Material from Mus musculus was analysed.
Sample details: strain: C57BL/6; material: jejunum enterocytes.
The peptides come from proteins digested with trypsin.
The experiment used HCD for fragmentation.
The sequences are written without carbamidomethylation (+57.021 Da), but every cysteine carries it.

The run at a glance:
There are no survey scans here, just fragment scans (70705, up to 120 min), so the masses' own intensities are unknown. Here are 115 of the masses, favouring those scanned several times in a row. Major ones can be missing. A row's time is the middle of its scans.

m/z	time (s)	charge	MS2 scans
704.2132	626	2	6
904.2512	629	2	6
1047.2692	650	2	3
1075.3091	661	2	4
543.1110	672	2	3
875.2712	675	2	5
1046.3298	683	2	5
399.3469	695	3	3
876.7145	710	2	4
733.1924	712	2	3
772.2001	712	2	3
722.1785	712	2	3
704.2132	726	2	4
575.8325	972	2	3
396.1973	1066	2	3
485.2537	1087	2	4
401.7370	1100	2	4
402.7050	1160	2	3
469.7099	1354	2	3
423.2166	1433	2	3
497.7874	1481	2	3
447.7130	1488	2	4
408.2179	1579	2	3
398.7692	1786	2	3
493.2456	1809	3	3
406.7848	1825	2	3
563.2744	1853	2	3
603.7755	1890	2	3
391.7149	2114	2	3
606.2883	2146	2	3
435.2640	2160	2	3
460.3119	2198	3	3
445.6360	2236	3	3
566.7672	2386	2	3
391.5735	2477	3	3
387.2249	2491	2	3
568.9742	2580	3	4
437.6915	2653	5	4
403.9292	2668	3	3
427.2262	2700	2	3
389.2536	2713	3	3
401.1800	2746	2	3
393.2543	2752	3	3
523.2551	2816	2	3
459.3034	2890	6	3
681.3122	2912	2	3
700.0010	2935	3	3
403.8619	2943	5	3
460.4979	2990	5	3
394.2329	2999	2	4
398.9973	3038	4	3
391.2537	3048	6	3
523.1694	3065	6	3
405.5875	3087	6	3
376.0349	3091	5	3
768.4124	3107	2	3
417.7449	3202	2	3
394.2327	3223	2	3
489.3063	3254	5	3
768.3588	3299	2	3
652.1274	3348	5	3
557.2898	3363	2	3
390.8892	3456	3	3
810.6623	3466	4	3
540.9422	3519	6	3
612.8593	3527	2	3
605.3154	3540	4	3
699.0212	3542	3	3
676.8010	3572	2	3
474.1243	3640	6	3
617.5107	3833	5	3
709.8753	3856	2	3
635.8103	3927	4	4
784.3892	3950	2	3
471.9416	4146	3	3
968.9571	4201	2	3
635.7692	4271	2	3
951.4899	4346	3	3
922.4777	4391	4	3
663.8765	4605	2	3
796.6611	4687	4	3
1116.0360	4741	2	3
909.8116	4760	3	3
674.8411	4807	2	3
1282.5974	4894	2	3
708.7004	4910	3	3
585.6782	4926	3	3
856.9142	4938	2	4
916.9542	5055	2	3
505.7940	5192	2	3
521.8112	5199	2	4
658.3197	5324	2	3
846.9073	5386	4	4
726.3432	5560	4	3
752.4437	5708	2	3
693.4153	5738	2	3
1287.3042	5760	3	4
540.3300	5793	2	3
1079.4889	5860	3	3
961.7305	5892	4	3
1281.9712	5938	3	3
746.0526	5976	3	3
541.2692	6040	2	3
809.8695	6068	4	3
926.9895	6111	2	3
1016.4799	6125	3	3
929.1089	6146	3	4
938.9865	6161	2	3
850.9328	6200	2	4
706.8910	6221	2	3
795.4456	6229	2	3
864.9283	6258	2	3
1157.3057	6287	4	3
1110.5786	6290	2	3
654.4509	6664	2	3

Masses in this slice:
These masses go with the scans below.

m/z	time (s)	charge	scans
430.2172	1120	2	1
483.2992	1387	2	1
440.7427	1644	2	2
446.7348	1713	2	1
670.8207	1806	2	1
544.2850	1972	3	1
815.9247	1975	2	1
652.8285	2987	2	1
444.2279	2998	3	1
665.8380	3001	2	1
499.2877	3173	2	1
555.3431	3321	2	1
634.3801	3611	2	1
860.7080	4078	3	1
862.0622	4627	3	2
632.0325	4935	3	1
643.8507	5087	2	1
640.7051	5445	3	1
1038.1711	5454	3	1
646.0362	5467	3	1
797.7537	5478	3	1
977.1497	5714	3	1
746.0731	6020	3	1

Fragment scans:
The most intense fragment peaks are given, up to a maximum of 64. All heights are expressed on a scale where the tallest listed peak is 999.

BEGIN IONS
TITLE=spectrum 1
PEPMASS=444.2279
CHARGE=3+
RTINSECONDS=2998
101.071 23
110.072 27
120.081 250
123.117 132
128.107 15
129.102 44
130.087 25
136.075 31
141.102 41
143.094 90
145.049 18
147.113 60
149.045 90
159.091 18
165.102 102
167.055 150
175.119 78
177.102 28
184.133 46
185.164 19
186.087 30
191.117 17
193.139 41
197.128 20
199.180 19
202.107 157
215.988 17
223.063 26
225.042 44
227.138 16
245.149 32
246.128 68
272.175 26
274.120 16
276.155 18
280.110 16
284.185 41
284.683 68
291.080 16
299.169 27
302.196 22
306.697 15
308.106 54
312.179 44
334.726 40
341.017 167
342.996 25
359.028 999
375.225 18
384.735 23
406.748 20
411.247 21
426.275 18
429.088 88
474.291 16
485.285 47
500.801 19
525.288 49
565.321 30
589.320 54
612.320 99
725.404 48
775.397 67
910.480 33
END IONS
First choice: FCLGQLSNVHR
Probability: 0.99
Peak annotations: 101.071 (immonium Q), 110.072 (immonium H), 120.081 (immonium F), 175.119 (y1), 280.110 (a2), 308.106 (b2), 312.179 (y2), 411.247 (y3), 525.288 (y4), 612.320 (y5), 725.404 (y6), 910.480 (y8)

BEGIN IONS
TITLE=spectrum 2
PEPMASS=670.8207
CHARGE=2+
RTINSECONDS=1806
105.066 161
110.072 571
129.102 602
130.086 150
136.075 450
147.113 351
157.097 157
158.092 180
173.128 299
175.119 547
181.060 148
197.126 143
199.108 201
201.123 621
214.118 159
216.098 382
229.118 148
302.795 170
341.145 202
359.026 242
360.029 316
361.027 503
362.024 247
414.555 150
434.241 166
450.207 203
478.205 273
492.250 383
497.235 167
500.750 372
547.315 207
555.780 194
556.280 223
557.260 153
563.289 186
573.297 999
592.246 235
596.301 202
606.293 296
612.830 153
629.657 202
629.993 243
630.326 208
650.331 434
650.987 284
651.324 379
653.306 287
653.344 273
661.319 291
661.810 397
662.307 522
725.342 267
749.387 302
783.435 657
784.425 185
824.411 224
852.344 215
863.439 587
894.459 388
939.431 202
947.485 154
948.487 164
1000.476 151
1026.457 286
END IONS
First choice: (+26.02)-EANHNVSAPYGR
Probability: 0.60
Peak annotations: 110.072 (immonium H), 136.075 (immonium Y), 158.092 (y1-NH3), 175.119 (y1), 199.108 (a2), 341.145 (b3), 450.207 (a4), 478.205 (b4), 492.250 (y4), 500.750 (y9^2), 563.289 (y5), 592.246 (b5), 650.331 (y6), 661.810 (precursor-H2O^2), 662.307 (precursor-NH3^2), 749.387 (y7), 863.439 (y8), 1000.476 (y9)

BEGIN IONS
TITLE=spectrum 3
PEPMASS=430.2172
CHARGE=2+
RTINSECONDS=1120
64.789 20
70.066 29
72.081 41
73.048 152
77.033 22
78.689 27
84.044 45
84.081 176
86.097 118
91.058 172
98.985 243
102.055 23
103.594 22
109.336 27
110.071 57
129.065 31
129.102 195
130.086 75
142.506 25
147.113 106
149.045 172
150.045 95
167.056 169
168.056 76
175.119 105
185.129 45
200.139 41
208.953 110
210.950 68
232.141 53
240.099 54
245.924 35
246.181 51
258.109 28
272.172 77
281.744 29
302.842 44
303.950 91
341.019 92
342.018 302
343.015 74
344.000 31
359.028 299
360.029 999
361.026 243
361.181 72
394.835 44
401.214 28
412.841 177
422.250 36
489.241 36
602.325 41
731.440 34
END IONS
First choice: EQIQEGR
Probability: 0.90
Peak annotations: 84.044 (immonium E-H2O), 86.097 (immonium L/I), 102.055 (a1), 175.119 (y1), 232.141 (y2), 240.099 (b2-H2O), 258.109 (b2), 361.181 (y3), 489.241 (y4), 602.325 (y5)

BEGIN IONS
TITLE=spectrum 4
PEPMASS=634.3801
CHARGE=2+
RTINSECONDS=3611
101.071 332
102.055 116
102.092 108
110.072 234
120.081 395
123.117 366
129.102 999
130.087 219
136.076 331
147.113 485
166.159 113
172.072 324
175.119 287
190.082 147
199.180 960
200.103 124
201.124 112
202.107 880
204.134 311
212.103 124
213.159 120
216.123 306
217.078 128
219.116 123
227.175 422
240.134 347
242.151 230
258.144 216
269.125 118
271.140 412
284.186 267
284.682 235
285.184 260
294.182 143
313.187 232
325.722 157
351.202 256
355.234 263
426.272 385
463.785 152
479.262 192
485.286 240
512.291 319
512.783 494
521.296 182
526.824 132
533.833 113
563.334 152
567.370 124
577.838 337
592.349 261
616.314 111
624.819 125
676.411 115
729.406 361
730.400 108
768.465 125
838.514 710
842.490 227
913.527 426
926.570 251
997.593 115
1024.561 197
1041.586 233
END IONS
First choice: ILQALHLQFGK
Probability: 0.99
Peak annotations: 101.071 (immonium Q), 110.072 (immonium H), 120.081 (immonium F), 129.102 (y1-H2O), 130.087 (y1-NH3), 147.113 (y1), 199.180 (a2), 200.103 (internal-QA), 204.134 (y2), 227.175 (b2), 242.151 (internal-LQ), 313.187 (internal-LQA), 351.202 (y3), 355.234 (b3), 426.272 (b4), 479.262 (y4), 512.783 (y9-NH3^2), 521.296 (y9^2), 577.838 (y10^2), 592.349 (y5), 676.411 (b6), 729.406 (y6), 842.490 (y7), 913.527 (y8), 1024.561 (y9-NH3), 1041.586 (y9)

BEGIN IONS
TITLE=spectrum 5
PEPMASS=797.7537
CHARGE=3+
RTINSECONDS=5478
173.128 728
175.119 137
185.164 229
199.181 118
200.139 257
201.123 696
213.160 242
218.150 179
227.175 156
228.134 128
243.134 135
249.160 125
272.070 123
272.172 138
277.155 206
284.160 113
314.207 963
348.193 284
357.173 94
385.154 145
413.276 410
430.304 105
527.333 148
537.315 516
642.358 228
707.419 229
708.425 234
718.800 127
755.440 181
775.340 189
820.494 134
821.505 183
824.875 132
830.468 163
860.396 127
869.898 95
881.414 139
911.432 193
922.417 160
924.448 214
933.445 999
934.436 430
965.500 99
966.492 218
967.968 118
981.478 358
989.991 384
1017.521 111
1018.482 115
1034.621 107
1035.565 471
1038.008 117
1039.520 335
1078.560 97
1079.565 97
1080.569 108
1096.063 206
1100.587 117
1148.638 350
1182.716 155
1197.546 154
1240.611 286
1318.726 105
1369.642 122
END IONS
First choice: SLLVIPNTLAVNAAQDSTDLVAK with a calcium ion in place of two protons (+37.947 Da) (unlocalised)
Probability: 0.40
Peak annotations: 173.128 (a2), 200.139 (y2-H2O), 201.123 (b2), 218.150 (y2), 314.207 (b3), 413.276 (b4), 430.304 (y4), 820.494 (b8-H2O), 924.448 (y18-H2O^2), 933.445 (y18^2), 981.478 (y19-NH3^2), 989.991 (y19^2), 1039.520 (y20^2), 1096.063 (y21^2), 1369.642 (y13)

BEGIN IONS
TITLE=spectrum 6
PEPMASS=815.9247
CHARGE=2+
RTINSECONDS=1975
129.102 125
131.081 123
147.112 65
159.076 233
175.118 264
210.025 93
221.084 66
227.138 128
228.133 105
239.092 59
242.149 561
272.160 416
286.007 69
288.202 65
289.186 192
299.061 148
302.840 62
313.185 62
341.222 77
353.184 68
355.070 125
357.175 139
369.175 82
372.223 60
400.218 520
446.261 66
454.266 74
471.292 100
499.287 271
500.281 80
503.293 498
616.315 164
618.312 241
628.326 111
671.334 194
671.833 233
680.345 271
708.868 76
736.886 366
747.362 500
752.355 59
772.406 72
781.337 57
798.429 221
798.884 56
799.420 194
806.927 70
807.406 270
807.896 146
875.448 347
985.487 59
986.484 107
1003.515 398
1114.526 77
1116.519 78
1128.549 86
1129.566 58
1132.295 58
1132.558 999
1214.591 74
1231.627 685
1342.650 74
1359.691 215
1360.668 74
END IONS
First choice: SALQVEQKEDSQLR
Probability: 0.99
Peak annotations: 131.081 (a2), 159.076 (b2), 175.118 (y1), 228.133 (internal-QV), 242.149 (internal-LQ), 272.160 (b3), 288.202 (y2), 313.185 (internal-ALQ), 357.175 (internal-QVE), 372.223 (a4), 400.218 (b4), 471.292 (a5), 499.287 (b5), 503.293 (y4), 616.315 (y10^2), 628.326 (b6), 671.334 (y11-H2O^2), 671.833 (y11-NH3^2), 680.345 (y11^2), 736.886 (y12^2), 747.362 (y6), 772.406 (y13^2), 807.406 (precursor-NH3^2), 986.484 (y8-NH3), 1003.515 (y8), 1128.549 (b10), 1132.558 (y9), 1214.591 (y10-NH3), 1231.627 (y10), 1342.650 (y11-NH3), 1359.691 (y11)

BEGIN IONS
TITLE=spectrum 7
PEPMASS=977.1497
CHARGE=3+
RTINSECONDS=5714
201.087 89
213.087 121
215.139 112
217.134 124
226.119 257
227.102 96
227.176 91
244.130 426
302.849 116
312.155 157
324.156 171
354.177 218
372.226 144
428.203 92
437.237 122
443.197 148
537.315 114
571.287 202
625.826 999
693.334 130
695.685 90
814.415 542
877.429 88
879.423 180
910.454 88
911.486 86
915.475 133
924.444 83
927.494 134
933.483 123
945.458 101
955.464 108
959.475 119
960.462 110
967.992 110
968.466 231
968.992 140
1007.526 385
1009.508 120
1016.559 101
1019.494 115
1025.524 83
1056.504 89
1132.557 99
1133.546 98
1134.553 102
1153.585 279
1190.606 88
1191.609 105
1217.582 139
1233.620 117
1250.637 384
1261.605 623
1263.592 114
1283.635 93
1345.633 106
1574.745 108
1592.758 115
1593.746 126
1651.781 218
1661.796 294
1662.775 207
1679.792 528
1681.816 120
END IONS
First choice: ADDTFEALRIEPFSSPPELPDVMKPQ
Probability: 0.90
Peak annotations: 201.087 (internal-EA), 213.087 (internal-PD), 226.119 (y2-H2O), 227.102 (y2-NH3), 244.130 (y2), 312.155 (internal-PDV), 324.156 (internal-PPE), 372.226 (y3), 437.237 (internal-PPEL), 443.197 (internal-PDVM), 571.287 (internal-PDVMK), 625.826 (y11^2), 814.415 (y7), 910.454 (y8-NH3), 927.494 (y8), 1019.494 (b9), 1025.524 (y18-NH3^2), 1132.557 (b10), 1153.585 (y10), 1190.606 (y21^2), 1233.620 (y11-NH3), 1250.637 (y11), 1261.605 (b11), 1574.745 (b14-H2O), 1592.758 (b14), 1651.781 (y15-NH3), 1661.796 (b15-H2O), 1662.775 (b15-NH3), 1679.792 (b15)

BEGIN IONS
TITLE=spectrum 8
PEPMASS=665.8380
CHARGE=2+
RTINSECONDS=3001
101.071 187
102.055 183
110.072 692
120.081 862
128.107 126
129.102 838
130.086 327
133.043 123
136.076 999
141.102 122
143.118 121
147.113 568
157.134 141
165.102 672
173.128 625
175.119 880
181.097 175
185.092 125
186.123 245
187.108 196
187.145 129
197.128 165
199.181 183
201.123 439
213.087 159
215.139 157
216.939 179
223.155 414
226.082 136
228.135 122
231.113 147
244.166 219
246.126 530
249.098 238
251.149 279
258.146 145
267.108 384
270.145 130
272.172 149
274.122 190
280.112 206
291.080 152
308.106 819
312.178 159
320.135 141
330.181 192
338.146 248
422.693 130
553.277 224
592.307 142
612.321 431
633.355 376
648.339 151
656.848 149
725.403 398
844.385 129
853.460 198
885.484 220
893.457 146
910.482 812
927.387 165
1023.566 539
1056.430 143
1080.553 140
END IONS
Same neutral mass as scan 1, at another charge and at about the same time. Shared peaks include that scan's b2, y1, y2, y5, y6 and y8.
First choice: FCLGQLSNVHR
Probability: 0.99
Peak annotations: 101.071 (immonium Q), 110.072 (immonium H), 120.081 (immonium F), 133.043 (immonium C(cam)), 175.119 (y1), 280.112 (a2), 308.106 (b2), 312.178 (y2), 592.307 (y10^2), 612.321 (y5), 725.403 (y6), 853.460 (y7), 893.457 (y8-NH3), 910.482 (y8), 1023.566 (y9)

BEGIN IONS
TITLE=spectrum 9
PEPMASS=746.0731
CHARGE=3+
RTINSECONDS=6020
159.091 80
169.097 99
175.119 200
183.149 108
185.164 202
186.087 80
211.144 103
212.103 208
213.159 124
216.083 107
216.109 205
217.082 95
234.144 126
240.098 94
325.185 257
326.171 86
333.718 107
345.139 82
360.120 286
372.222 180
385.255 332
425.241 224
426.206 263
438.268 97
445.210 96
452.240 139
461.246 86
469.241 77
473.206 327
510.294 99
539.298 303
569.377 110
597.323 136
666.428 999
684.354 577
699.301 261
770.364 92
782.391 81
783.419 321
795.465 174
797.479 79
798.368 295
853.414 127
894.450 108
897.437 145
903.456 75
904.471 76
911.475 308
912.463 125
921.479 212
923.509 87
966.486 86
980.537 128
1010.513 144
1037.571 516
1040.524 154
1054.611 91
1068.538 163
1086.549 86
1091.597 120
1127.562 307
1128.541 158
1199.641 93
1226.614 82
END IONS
First choice: (+42.01)-VFHLPTTTFIGGQEPALPLR
Probability: 0.70
Peak annotations: 175.119 (y1), 333.718 (y6^2), 385.255 (y3), 426.206 (b3), 461.246 (b8-H2O^2), 539.298 (b4), 569.377 (y5), 666.428 (y6), 795.465 (y7), 921.479 (b8-H2O), 966.486 (b18-NH3^2), 980.537 (y9), 1037.571 (y10), 1068.538 (b9-H2O), 1086.549 (b9), 1199.641 (b10)

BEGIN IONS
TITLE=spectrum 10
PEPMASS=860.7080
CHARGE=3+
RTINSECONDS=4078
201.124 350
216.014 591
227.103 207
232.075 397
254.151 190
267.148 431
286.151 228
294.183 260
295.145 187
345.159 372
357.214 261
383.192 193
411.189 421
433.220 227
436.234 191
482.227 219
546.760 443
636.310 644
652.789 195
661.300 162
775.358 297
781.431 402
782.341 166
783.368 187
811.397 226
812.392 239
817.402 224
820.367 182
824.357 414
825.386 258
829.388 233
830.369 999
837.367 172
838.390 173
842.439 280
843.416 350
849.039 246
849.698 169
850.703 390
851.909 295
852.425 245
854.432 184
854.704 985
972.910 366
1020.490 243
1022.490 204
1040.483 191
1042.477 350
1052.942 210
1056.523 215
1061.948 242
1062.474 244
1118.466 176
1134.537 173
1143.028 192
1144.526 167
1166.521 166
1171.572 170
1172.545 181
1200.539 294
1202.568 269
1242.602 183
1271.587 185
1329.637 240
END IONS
First choice: ACLISLGYDVENDRQGDAEFNR, carrying a calcium ion in place of two protons (+37.947 Da) at an undetermined site
Probability: 0.40
Peak annotations: 232.075 (b2), 345.159 (b3), 436.234 (y3), 546.760 (y9^2), 636.310 (y5), 652.789 (y11-NH3^2), 661.300 (y11^2), 775.358 (y13^2), 854.704 (precursor-H2O^3), 972.910 (b17^2), 1052.942 (y18-H2O^2), 1061.948 (y18^2), 1118.466 (y19^2), 1166.521 (y20-NH3^2)

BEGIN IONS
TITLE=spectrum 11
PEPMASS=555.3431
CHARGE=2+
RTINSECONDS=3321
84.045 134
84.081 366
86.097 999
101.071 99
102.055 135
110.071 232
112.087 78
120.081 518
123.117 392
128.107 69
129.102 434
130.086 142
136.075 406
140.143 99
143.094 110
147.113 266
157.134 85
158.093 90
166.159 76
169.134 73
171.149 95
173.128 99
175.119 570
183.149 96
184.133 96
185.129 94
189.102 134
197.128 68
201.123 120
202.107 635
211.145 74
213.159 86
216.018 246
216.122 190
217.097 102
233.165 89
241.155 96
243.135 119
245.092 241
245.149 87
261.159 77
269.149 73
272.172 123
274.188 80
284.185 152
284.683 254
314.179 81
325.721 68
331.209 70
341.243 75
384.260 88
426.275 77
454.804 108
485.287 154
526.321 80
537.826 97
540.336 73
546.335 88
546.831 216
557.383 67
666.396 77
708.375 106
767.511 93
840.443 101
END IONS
First choice: (+42.01)-RGSPLLIGVR
Probability: 0.70
Peak annotations: 86.097 (immonium L/I), 112.087 (immonium R-NH3), 158.093 (y1-NH3), 175.119 (y1), 274.188 (y2), 314.179 (y3-NH3), 331.209 (y3), 384.260 (y7^2), 546.335 (precursor-H2O^2), 546.831 (precursor-NH3^2), 666.396 (b6), 767.511 (y7)

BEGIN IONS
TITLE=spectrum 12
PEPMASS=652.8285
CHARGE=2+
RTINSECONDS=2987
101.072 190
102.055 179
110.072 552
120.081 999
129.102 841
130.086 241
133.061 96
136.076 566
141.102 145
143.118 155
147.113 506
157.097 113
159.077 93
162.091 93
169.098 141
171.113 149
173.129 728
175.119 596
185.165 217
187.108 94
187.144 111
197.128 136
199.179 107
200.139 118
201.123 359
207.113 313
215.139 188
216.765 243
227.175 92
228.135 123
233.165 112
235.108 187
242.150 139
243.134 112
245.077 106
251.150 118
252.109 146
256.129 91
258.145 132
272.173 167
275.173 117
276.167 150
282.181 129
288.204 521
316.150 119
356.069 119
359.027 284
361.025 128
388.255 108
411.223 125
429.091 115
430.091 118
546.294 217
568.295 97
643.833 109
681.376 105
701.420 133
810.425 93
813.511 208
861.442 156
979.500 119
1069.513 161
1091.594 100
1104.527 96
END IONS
First choice: SLDQCAEILQK
Probability: 0.99
Peak annotations: 101.072 (immonium Q), 102.055 (immonium E), 129.102 (y1-H2O), 130.086 (y1-NH3), 147.113 (y1), 173.129 (a2), 201.123 (b2), 258.145 (y2-NH3), 275.173 (y2), 316.150 (b3), 388.255 (y3), 701.420 (y6), 861.442 (y7), 1104.527 (y9)

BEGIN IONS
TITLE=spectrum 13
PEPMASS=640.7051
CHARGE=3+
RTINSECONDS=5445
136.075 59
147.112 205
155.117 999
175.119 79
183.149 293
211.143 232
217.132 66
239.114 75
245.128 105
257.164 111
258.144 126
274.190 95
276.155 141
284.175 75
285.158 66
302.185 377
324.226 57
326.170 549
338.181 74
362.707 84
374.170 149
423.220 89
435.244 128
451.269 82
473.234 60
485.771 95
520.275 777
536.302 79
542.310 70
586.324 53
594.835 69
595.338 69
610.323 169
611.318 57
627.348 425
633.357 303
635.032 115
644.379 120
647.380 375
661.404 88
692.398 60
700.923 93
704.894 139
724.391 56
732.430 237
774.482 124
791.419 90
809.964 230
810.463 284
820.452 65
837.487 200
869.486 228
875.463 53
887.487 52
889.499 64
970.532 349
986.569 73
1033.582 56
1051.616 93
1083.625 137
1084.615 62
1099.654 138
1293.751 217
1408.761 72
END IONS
First choice: (+26.02)-KFPLDPLITHVLPFEK
Probability: 0.90
Peak annotations: 147.112 (y1), 155.117 (b1), 183.149 (internal-PL-CO), 211.143 (internal-PL), 217.132 (internal-FP-CO), 239.114 (internal-TH), 245.128 (internal-FP), 258.144 (y2-H2O), 274.190 (a2), 276.155 (y2), 284.175 (b2-H2O), 285.158 (b2-NH3), 302.185 (b2), 324.226 (internal-PLI), 326.170 (internal-PLD), 338.181 (internal-THV), 362.707 (b6^2), 374.170 (internal-PFE), 423.220 (y3), 435.244 (y7^2), 451.269 (internal-ITHV), 485.771 (y8^2), 520.275 (y4), 542.310 (y9^2), 586.324 (b10-NH3^2), 594.835 (b10^2), 595.338 (b10^2 13C), 610.323 (b5-NH3), 627.348 (b5), 633.357 (y5), 635.032 (precursor-NH3^3), 644.379 (b11^2), 647.380 (y11^2), 661.404 (internal-PLITHV), 692.398 (b12-NH3^2), 700.923 (b12^2), 704.894 (y12^2), 724.391 (b6), 732.430 (y6), 809.964 (y14^2), 810.463 (y14^2 13C), 820.452 (b7-NH3), 837.487 (b7), 869.486 (y7), 887.487 (b15^2), 970.532 (y8), 1051.616 (b9), 1083.625 (y9), 1293.751 (y11), 1408.761 (y12)

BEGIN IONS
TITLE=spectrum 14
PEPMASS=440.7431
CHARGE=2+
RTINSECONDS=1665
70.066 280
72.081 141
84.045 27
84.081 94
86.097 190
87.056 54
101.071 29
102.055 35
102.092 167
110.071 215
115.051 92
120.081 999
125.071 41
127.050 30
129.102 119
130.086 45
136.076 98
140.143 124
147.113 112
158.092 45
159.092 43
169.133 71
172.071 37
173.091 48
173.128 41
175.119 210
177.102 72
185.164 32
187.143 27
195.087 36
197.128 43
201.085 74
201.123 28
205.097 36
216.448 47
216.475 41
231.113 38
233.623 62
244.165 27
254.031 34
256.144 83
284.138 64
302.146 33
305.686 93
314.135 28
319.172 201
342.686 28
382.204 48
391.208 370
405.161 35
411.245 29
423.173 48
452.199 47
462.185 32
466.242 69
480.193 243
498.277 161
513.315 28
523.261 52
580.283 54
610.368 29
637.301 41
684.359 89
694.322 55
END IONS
First choice: VPWSHVR
Probability: 0.95
Peak annotations: 70.066 (immonium P), 72.081 (immonium V), 110.071 (immonium H), 158.092 (y1-NH3), 159.092 (immonium W), 169.133 (a2), 175.119 (y1), 197.128 (b2), 342.686 (y5^2), 382.204 (y6-H2O^2), 391.208 (y6^2), 411.245 (y3), 498.277 (y4), 684.359 (y5)
Looks chimeric with: HGGGGGGFGGGGFGSR, 3+, precursor 440.87. Ions: 195.087 (b2), 319.172 (y3), 423.173 (b6), 466.242 (y4), 480.193 (b7), 523.261 (y5), 580.283 (y6), 637.301 (y7), 694.322 (y8)

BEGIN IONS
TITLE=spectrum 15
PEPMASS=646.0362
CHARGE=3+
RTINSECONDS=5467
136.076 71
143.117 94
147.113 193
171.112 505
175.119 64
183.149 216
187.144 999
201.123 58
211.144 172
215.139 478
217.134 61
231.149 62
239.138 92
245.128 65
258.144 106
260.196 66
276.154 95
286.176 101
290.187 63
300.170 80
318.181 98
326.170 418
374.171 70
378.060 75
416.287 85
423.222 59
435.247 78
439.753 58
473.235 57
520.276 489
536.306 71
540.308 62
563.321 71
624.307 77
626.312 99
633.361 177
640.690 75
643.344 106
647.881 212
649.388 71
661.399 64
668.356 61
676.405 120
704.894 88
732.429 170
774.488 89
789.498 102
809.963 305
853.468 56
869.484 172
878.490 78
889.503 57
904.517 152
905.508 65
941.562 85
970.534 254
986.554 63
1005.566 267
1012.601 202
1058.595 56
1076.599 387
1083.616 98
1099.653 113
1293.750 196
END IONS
Compared with scan 13, the neutral mass is about 15.99 Da heavier. Recurring here: that scan's y6, y7, y7^2, y8, y9, y11, y12^2 and y14^2. Shifted by that mass: that scan's b1 to 171.112, b2 to 318.181, b5 to 643.344.
First choice: (+42.01)-KFPLDPLITHVLPFEK
Probability: 0.90
Peak annotations: 143.117 (a1), 147.113 (y1), 171.112 (b1), 258.144 (y2-H2O), 276.154 (y2), 290.187 (a2), 300.170 (b2-H2O), 318.181 (b2), 326.170 (internal-PLD), 374.171 (internal-PFE), 423.222 (y3), 435.247 (y7^2), 473.235 (internal-FPLD), 520.276 (y4), 536.306 (internal-PLDPL), 540.308 (y14^3), 626.312 (b5-NH3), 633.361 (y5), 643.344 (b5), 649.388 (internal-PLDPLI), 661.399 (internal-PLITHV), 704.894 (y12^2), 732.429 (y6), 809.963 (y14^2), 869.484 (y7), 970.534 (y8), 1083.616 (y9), 1293.750 (y11)

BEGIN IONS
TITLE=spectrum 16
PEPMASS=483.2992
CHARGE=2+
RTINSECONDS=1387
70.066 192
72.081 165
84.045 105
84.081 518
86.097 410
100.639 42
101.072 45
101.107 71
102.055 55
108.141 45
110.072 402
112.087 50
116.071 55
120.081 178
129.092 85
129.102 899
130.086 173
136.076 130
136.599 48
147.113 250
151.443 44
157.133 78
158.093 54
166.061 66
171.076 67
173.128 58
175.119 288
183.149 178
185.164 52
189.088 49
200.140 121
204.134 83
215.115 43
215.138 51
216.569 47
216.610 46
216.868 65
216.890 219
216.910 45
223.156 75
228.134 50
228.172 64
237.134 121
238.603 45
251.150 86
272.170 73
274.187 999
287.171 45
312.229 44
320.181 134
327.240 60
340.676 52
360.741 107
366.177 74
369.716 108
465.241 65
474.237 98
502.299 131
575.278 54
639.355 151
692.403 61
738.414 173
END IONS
First choice: KVVHLDVR
Probability: 0.98
Peak annotations: 72.081 (immonium V), 84.081 (immonium K-NH3), 86.097 (immonium L/I), 101.107 (a1), 110.072 (immonium H), 112.087 (immonium R-NH3), 158.093 (y1-NH3), 175.119 (y1), 228.172 (b2), 274.187 (y2), 320.181 (y5^2), 327.240 (b3), 366.177 (internal-HLD), 369.716 (y6^2), 502.299 (y4), 639.355 (y5), 692.403 (b6)

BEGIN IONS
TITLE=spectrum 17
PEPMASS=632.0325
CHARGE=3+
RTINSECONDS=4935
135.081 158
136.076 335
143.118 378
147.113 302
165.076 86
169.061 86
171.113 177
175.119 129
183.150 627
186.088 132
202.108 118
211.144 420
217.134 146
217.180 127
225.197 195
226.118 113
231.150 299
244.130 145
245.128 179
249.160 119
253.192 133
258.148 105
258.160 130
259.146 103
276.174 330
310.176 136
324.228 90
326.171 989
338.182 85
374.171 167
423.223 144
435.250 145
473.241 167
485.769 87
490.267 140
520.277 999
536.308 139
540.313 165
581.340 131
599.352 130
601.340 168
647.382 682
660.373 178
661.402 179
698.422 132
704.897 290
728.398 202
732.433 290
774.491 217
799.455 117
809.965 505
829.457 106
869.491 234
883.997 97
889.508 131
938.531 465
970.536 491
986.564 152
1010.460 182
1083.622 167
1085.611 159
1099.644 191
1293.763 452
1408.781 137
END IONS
Compared with scan 13, this peptide measures about 26.02 Da lighter. Recurring here: that scan's y7^2, y8, y8^2, y9, y11, y11^2, y12 and y12^2. Moved by the same mass: scan 13's b2 to 276.174, b5 to 601.340.
First choice: KFPLDPLITHVLPFEK
Probability: 0.99
Peak annotations: 147.113 (y1), 258.148 (y2-H2O), 258.160 (b2-H2O), 259.146 (b2-NH3), 276.174 (b2), 324.228 (internal-PLI), 326.171 (internal-PLD), 338.182 (internal-THV), 374.171 (internal-PFE), 423.223 (y3), 435.250 (y7^2), 473.241 (internal-FPLD), 485.769 (y8^2), 520.277 (y4), 536.308 (internal-PLDPL), 540.313 (y14^3), 601.340 (b5), 647.382 (y11^2), 661.402 (internal-PLITHV), 704.897 (y12^2), 732.433 (y6), 809.965 (b14^2), 869.491 (y7), 970.536 (y8), 1083.622 (y9), 1293.763 (y11), 1408.781 (y12)

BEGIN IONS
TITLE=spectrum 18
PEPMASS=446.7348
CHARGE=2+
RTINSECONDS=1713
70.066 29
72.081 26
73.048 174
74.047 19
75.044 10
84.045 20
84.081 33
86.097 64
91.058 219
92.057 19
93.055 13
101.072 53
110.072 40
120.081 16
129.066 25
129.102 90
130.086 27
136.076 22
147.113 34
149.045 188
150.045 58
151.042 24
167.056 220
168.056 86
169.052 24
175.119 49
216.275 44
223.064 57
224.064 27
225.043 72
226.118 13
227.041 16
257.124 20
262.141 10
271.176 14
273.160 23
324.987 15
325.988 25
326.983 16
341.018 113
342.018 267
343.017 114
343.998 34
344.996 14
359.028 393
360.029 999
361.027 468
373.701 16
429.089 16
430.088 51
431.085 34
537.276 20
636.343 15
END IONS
First choice: GAQVASGFR
Probability: 0.85
Alternative assignments: QAGQSVFR (confidence 0.05)
The evidence is split between these peptides.
Peak annotations (first sequence): 72.081 (immonium V), 84.045 (immonium Q-NH3), 101.072 (a2), 120.081 (immonium F), 129.066 (b2), 175.119 (y1), 257.124 (b3), 373.701 (y7-H2O^2), 537.276 (y5), 636.343 (y6)

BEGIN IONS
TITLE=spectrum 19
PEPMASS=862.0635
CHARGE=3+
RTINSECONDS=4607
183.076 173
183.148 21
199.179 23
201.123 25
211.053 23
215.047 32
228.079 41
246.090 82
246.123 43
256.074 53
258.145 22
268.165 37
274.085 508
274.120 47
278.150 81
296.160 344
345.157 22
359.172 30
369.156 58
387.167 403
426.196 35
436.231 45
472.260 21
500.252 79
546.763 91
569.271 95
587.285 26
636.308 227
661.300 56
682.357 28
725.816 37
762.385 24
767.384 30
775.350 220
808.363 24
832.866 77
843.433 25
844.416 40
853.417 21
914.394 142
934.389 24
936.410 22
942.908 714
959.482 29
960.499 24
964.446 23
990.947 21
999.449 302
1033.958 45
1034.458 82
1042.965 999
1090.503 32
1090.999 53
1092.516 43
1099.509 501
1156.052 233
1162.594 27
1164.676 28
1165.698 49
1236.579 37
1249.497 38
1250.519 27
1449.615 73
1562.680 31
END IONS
First choice: (+42.01)-ACLISLGYDVENDRQGDAEFNR
Probability: 0.90
Peak annotations: 201.123 (internal-IS), 246.090 (a2), 256.074 (b2-H2O), 258.145 (internal-SLG), 274.085 (b2), 274.120 (internal-CL), 359.172 (a3), 369.156 (b3-H2O), 387.167 (b3), 436.231 (y3), 472.260 (a4), 500.252 (b4), 546.763 (y9^2), 569.271 (b5-H2O), 587.285 (b5), 636.308 (y5), 661.300 (y11^2), 682.357 (b6-H2O), 725.816 (y12^2), 775.350 (y13^2), 808.363 (y7), 832.866 (y14^2), 914.394 (y15^2), 934.389 (y16-NH3^2), 936.410 (y8), 942.908 (y16^2), 990.947 (y17-NH3^2), 999.449 (y17^2), 1033.958 (y18-H2O^2), 1034.458 (y18-NH3^2), 1042.965 (y18^2), 1090.503 (y19-H2O^2), 1090.999 (y19-NH3^2), 1092.516 (y9), 1099.509 (y19^2), 1156.052 (y20^2)

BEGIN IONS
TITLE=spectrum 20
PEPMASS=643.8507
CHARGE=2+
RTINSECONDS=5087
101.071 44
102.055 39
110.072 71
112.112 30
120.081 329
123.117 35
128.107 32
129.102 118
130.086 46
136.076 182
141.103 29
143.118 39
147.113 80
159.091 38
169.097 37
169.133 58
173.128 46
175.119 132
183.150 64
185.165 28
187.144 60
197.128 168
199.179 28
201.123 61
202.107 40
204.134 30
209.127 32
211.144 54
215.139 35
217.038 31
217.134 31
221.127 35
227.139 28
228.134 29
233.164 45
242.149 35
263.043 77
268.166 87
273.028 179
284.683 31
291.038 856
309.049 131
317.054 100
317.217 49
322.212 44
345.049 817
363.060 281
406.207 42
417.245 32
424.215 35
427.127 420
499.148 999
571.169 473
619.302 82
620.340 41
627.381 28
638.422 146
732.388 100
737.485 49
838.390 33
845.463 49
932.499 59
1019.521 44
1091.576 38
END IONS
First choice: (+26.02)-IGASSLLSDIER
Probability: 0.35
Peak annotations: 102.055 (immonium E), 112.112 (a1), 169.133 (a2), 175.119 (y1), 197.128 (b2), 268.166 (b3), 417.245 (y3), 424.215 (b5-H2O), 619.302 (y5), 732.388 (y6), 845.463 (y7), 932.499 (y8), 1019.521 (y9)

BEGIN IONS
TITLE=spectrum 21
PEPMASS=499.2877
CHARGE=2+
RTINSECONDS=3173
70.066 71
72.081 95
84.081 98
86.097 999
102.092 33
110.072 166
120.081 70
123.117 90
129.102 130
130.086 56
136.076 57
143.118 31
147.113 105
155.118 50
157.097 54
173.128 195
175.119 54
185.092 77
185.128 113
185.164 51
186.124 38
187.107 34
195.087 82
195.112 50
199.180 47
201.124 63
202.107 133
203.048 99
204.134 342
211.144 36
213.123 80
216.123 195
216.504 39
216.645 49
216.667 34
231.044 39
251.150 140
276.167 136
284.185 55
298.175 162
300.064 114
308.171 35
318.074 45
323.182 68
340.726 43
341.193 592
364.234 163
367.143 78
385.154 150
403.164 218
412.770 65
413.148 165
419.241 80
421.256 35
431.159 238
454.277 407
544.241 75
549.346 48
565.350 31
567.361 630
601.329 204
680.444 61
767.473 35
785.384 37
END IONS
First choice: SPLVPLDTR
Probability: 0.95
Peak annotations: 70.066 (immonium P), 72.081 (immonium V), 86.097 (immonium L/I), 157.097 (a2), 175.119 (y1), 185.092 (b2), 276.167 (y2), 298.175 (b3), 601.329 (y5)

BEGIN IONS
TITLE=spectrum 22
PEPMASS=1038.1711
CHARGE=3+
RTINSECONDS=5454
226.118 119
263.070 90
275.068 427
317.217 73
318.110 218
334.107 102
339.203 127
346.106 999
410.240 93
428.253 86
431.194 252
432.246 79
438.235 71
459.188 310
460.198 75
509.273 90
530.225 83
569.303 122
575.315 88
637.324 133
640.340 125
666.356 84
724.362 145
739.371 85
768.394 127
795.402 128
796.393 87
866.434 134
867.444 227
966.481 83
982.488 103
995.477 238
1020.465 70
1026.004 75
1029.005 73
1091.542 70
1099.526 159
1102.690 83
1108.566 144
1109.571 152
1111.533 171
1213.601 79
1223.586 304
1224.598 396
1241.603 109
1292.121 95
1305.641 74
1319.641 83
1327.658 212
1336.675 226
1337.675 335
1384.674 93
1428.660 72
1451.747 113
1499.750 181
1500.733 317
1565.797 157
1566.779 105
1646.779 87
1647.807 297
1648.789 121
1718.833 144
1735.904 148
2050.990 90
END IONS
First choice: unassigned

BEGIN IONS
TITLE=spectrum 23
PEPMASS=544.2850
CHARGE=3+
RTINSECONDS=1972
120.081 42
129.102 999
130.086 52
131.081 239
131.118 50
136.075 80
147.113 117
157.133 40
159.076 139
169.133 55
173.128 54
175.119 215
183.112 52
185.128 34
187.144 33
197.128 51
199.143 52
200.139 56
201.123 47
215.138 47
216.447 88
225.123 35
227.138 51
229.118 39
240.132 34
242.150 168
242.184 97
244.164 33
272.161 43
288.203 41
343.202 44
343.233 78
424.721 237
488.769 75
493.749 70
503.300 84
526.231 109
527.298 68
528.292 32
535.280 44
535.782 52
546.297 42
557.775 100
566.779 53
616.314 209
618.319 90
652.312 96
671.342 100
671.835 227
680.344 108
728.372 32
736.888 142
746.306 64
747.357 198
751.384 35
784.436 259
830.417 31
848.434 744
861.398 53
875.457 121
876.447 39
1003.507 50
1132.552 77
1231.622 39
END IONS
The same neutral mass as scan 6, in a different charge state and at about the same time. The peaks in common include that scan's y4, y6, y8, y9, y10, y10^2, y11^2 and y12^2.
First choice: SALQVEQKEDSQLR
Probability: 0.99
Peak annotations: 131.081 (a2), 159.076 (b2), 175.119 (y1), 244.164 (a3), 272.161 (b3), 288.203 (y2), 493.749 (y8-NH3^2), 503.300 (y4), 557.775 (y9-H2O^2), 566.779 (y9^2), 616.314 (y10^2), 618.319 (y5), 671.342 (y11-H2O^2), 671.835 (y11-NH3^2), 680.344 (y11^2), 728.372 (y12-NH3^2), 736.888 (y12^2), 747.357 (y6), 875.457 (y7), 1003.507 (y8), 1132.552 (y9), 1231.622 (y10)

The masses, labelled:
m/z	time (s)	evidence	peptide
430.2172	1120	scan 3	EQIQEGR
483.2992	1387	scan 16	KVVHLDVR
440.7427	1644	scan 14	VPWSHVR
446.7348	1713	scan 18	GAQVASGFR
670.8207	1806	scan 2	(+26.02)-EANHNVSAPYGR (uncertain)
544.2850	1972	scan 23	SALQVEQKEDSQLR
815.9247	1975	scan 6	SALQVEQKEDSQLR
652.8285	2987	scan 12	SLDQCAEILQK
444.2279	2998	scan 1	FCLGQLSNVHR
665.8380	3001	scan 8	FCLGQLSNVHR
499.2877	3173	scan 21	SPLVPLDTR
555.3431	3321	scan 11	(+42.01)-RGSPLLIGVR (uncertain)
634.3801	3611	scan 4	ILQALHLQFGK
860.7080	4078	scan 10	ACLISLGYDVENDRQGDAEFNR with a calcium ion in place of two protons (+37.947 Da) (unlocalised) (only a guess)
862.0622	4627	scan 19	(+42.01)-ACLISLGYDVENDRQGDAEFNR
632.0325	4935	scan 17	KFPLDPLITHVLPFEK
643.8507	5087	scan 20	(+26.02)-IGASSLLSDIER (only a guess)
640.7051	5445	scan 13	(+26.02)-KFPLDPLITHVLPFEK
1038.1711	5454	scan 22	unknown
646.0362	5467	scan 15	(+42.01)-KFPLDPLITHVLPFEK
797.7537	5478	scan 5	SLLVIPNTLAVNAAQDSTDLVAK and a calcium ion in place of two protons (+37.947 Da), position not fixed by the fragments (only a guess)
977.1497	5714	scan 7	ADDTFEALRIEPFSSPPELPDVMKPQ
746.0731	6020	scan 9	(+42.01)-VFHLPTTTFIGGQEPALPLR (uncertain)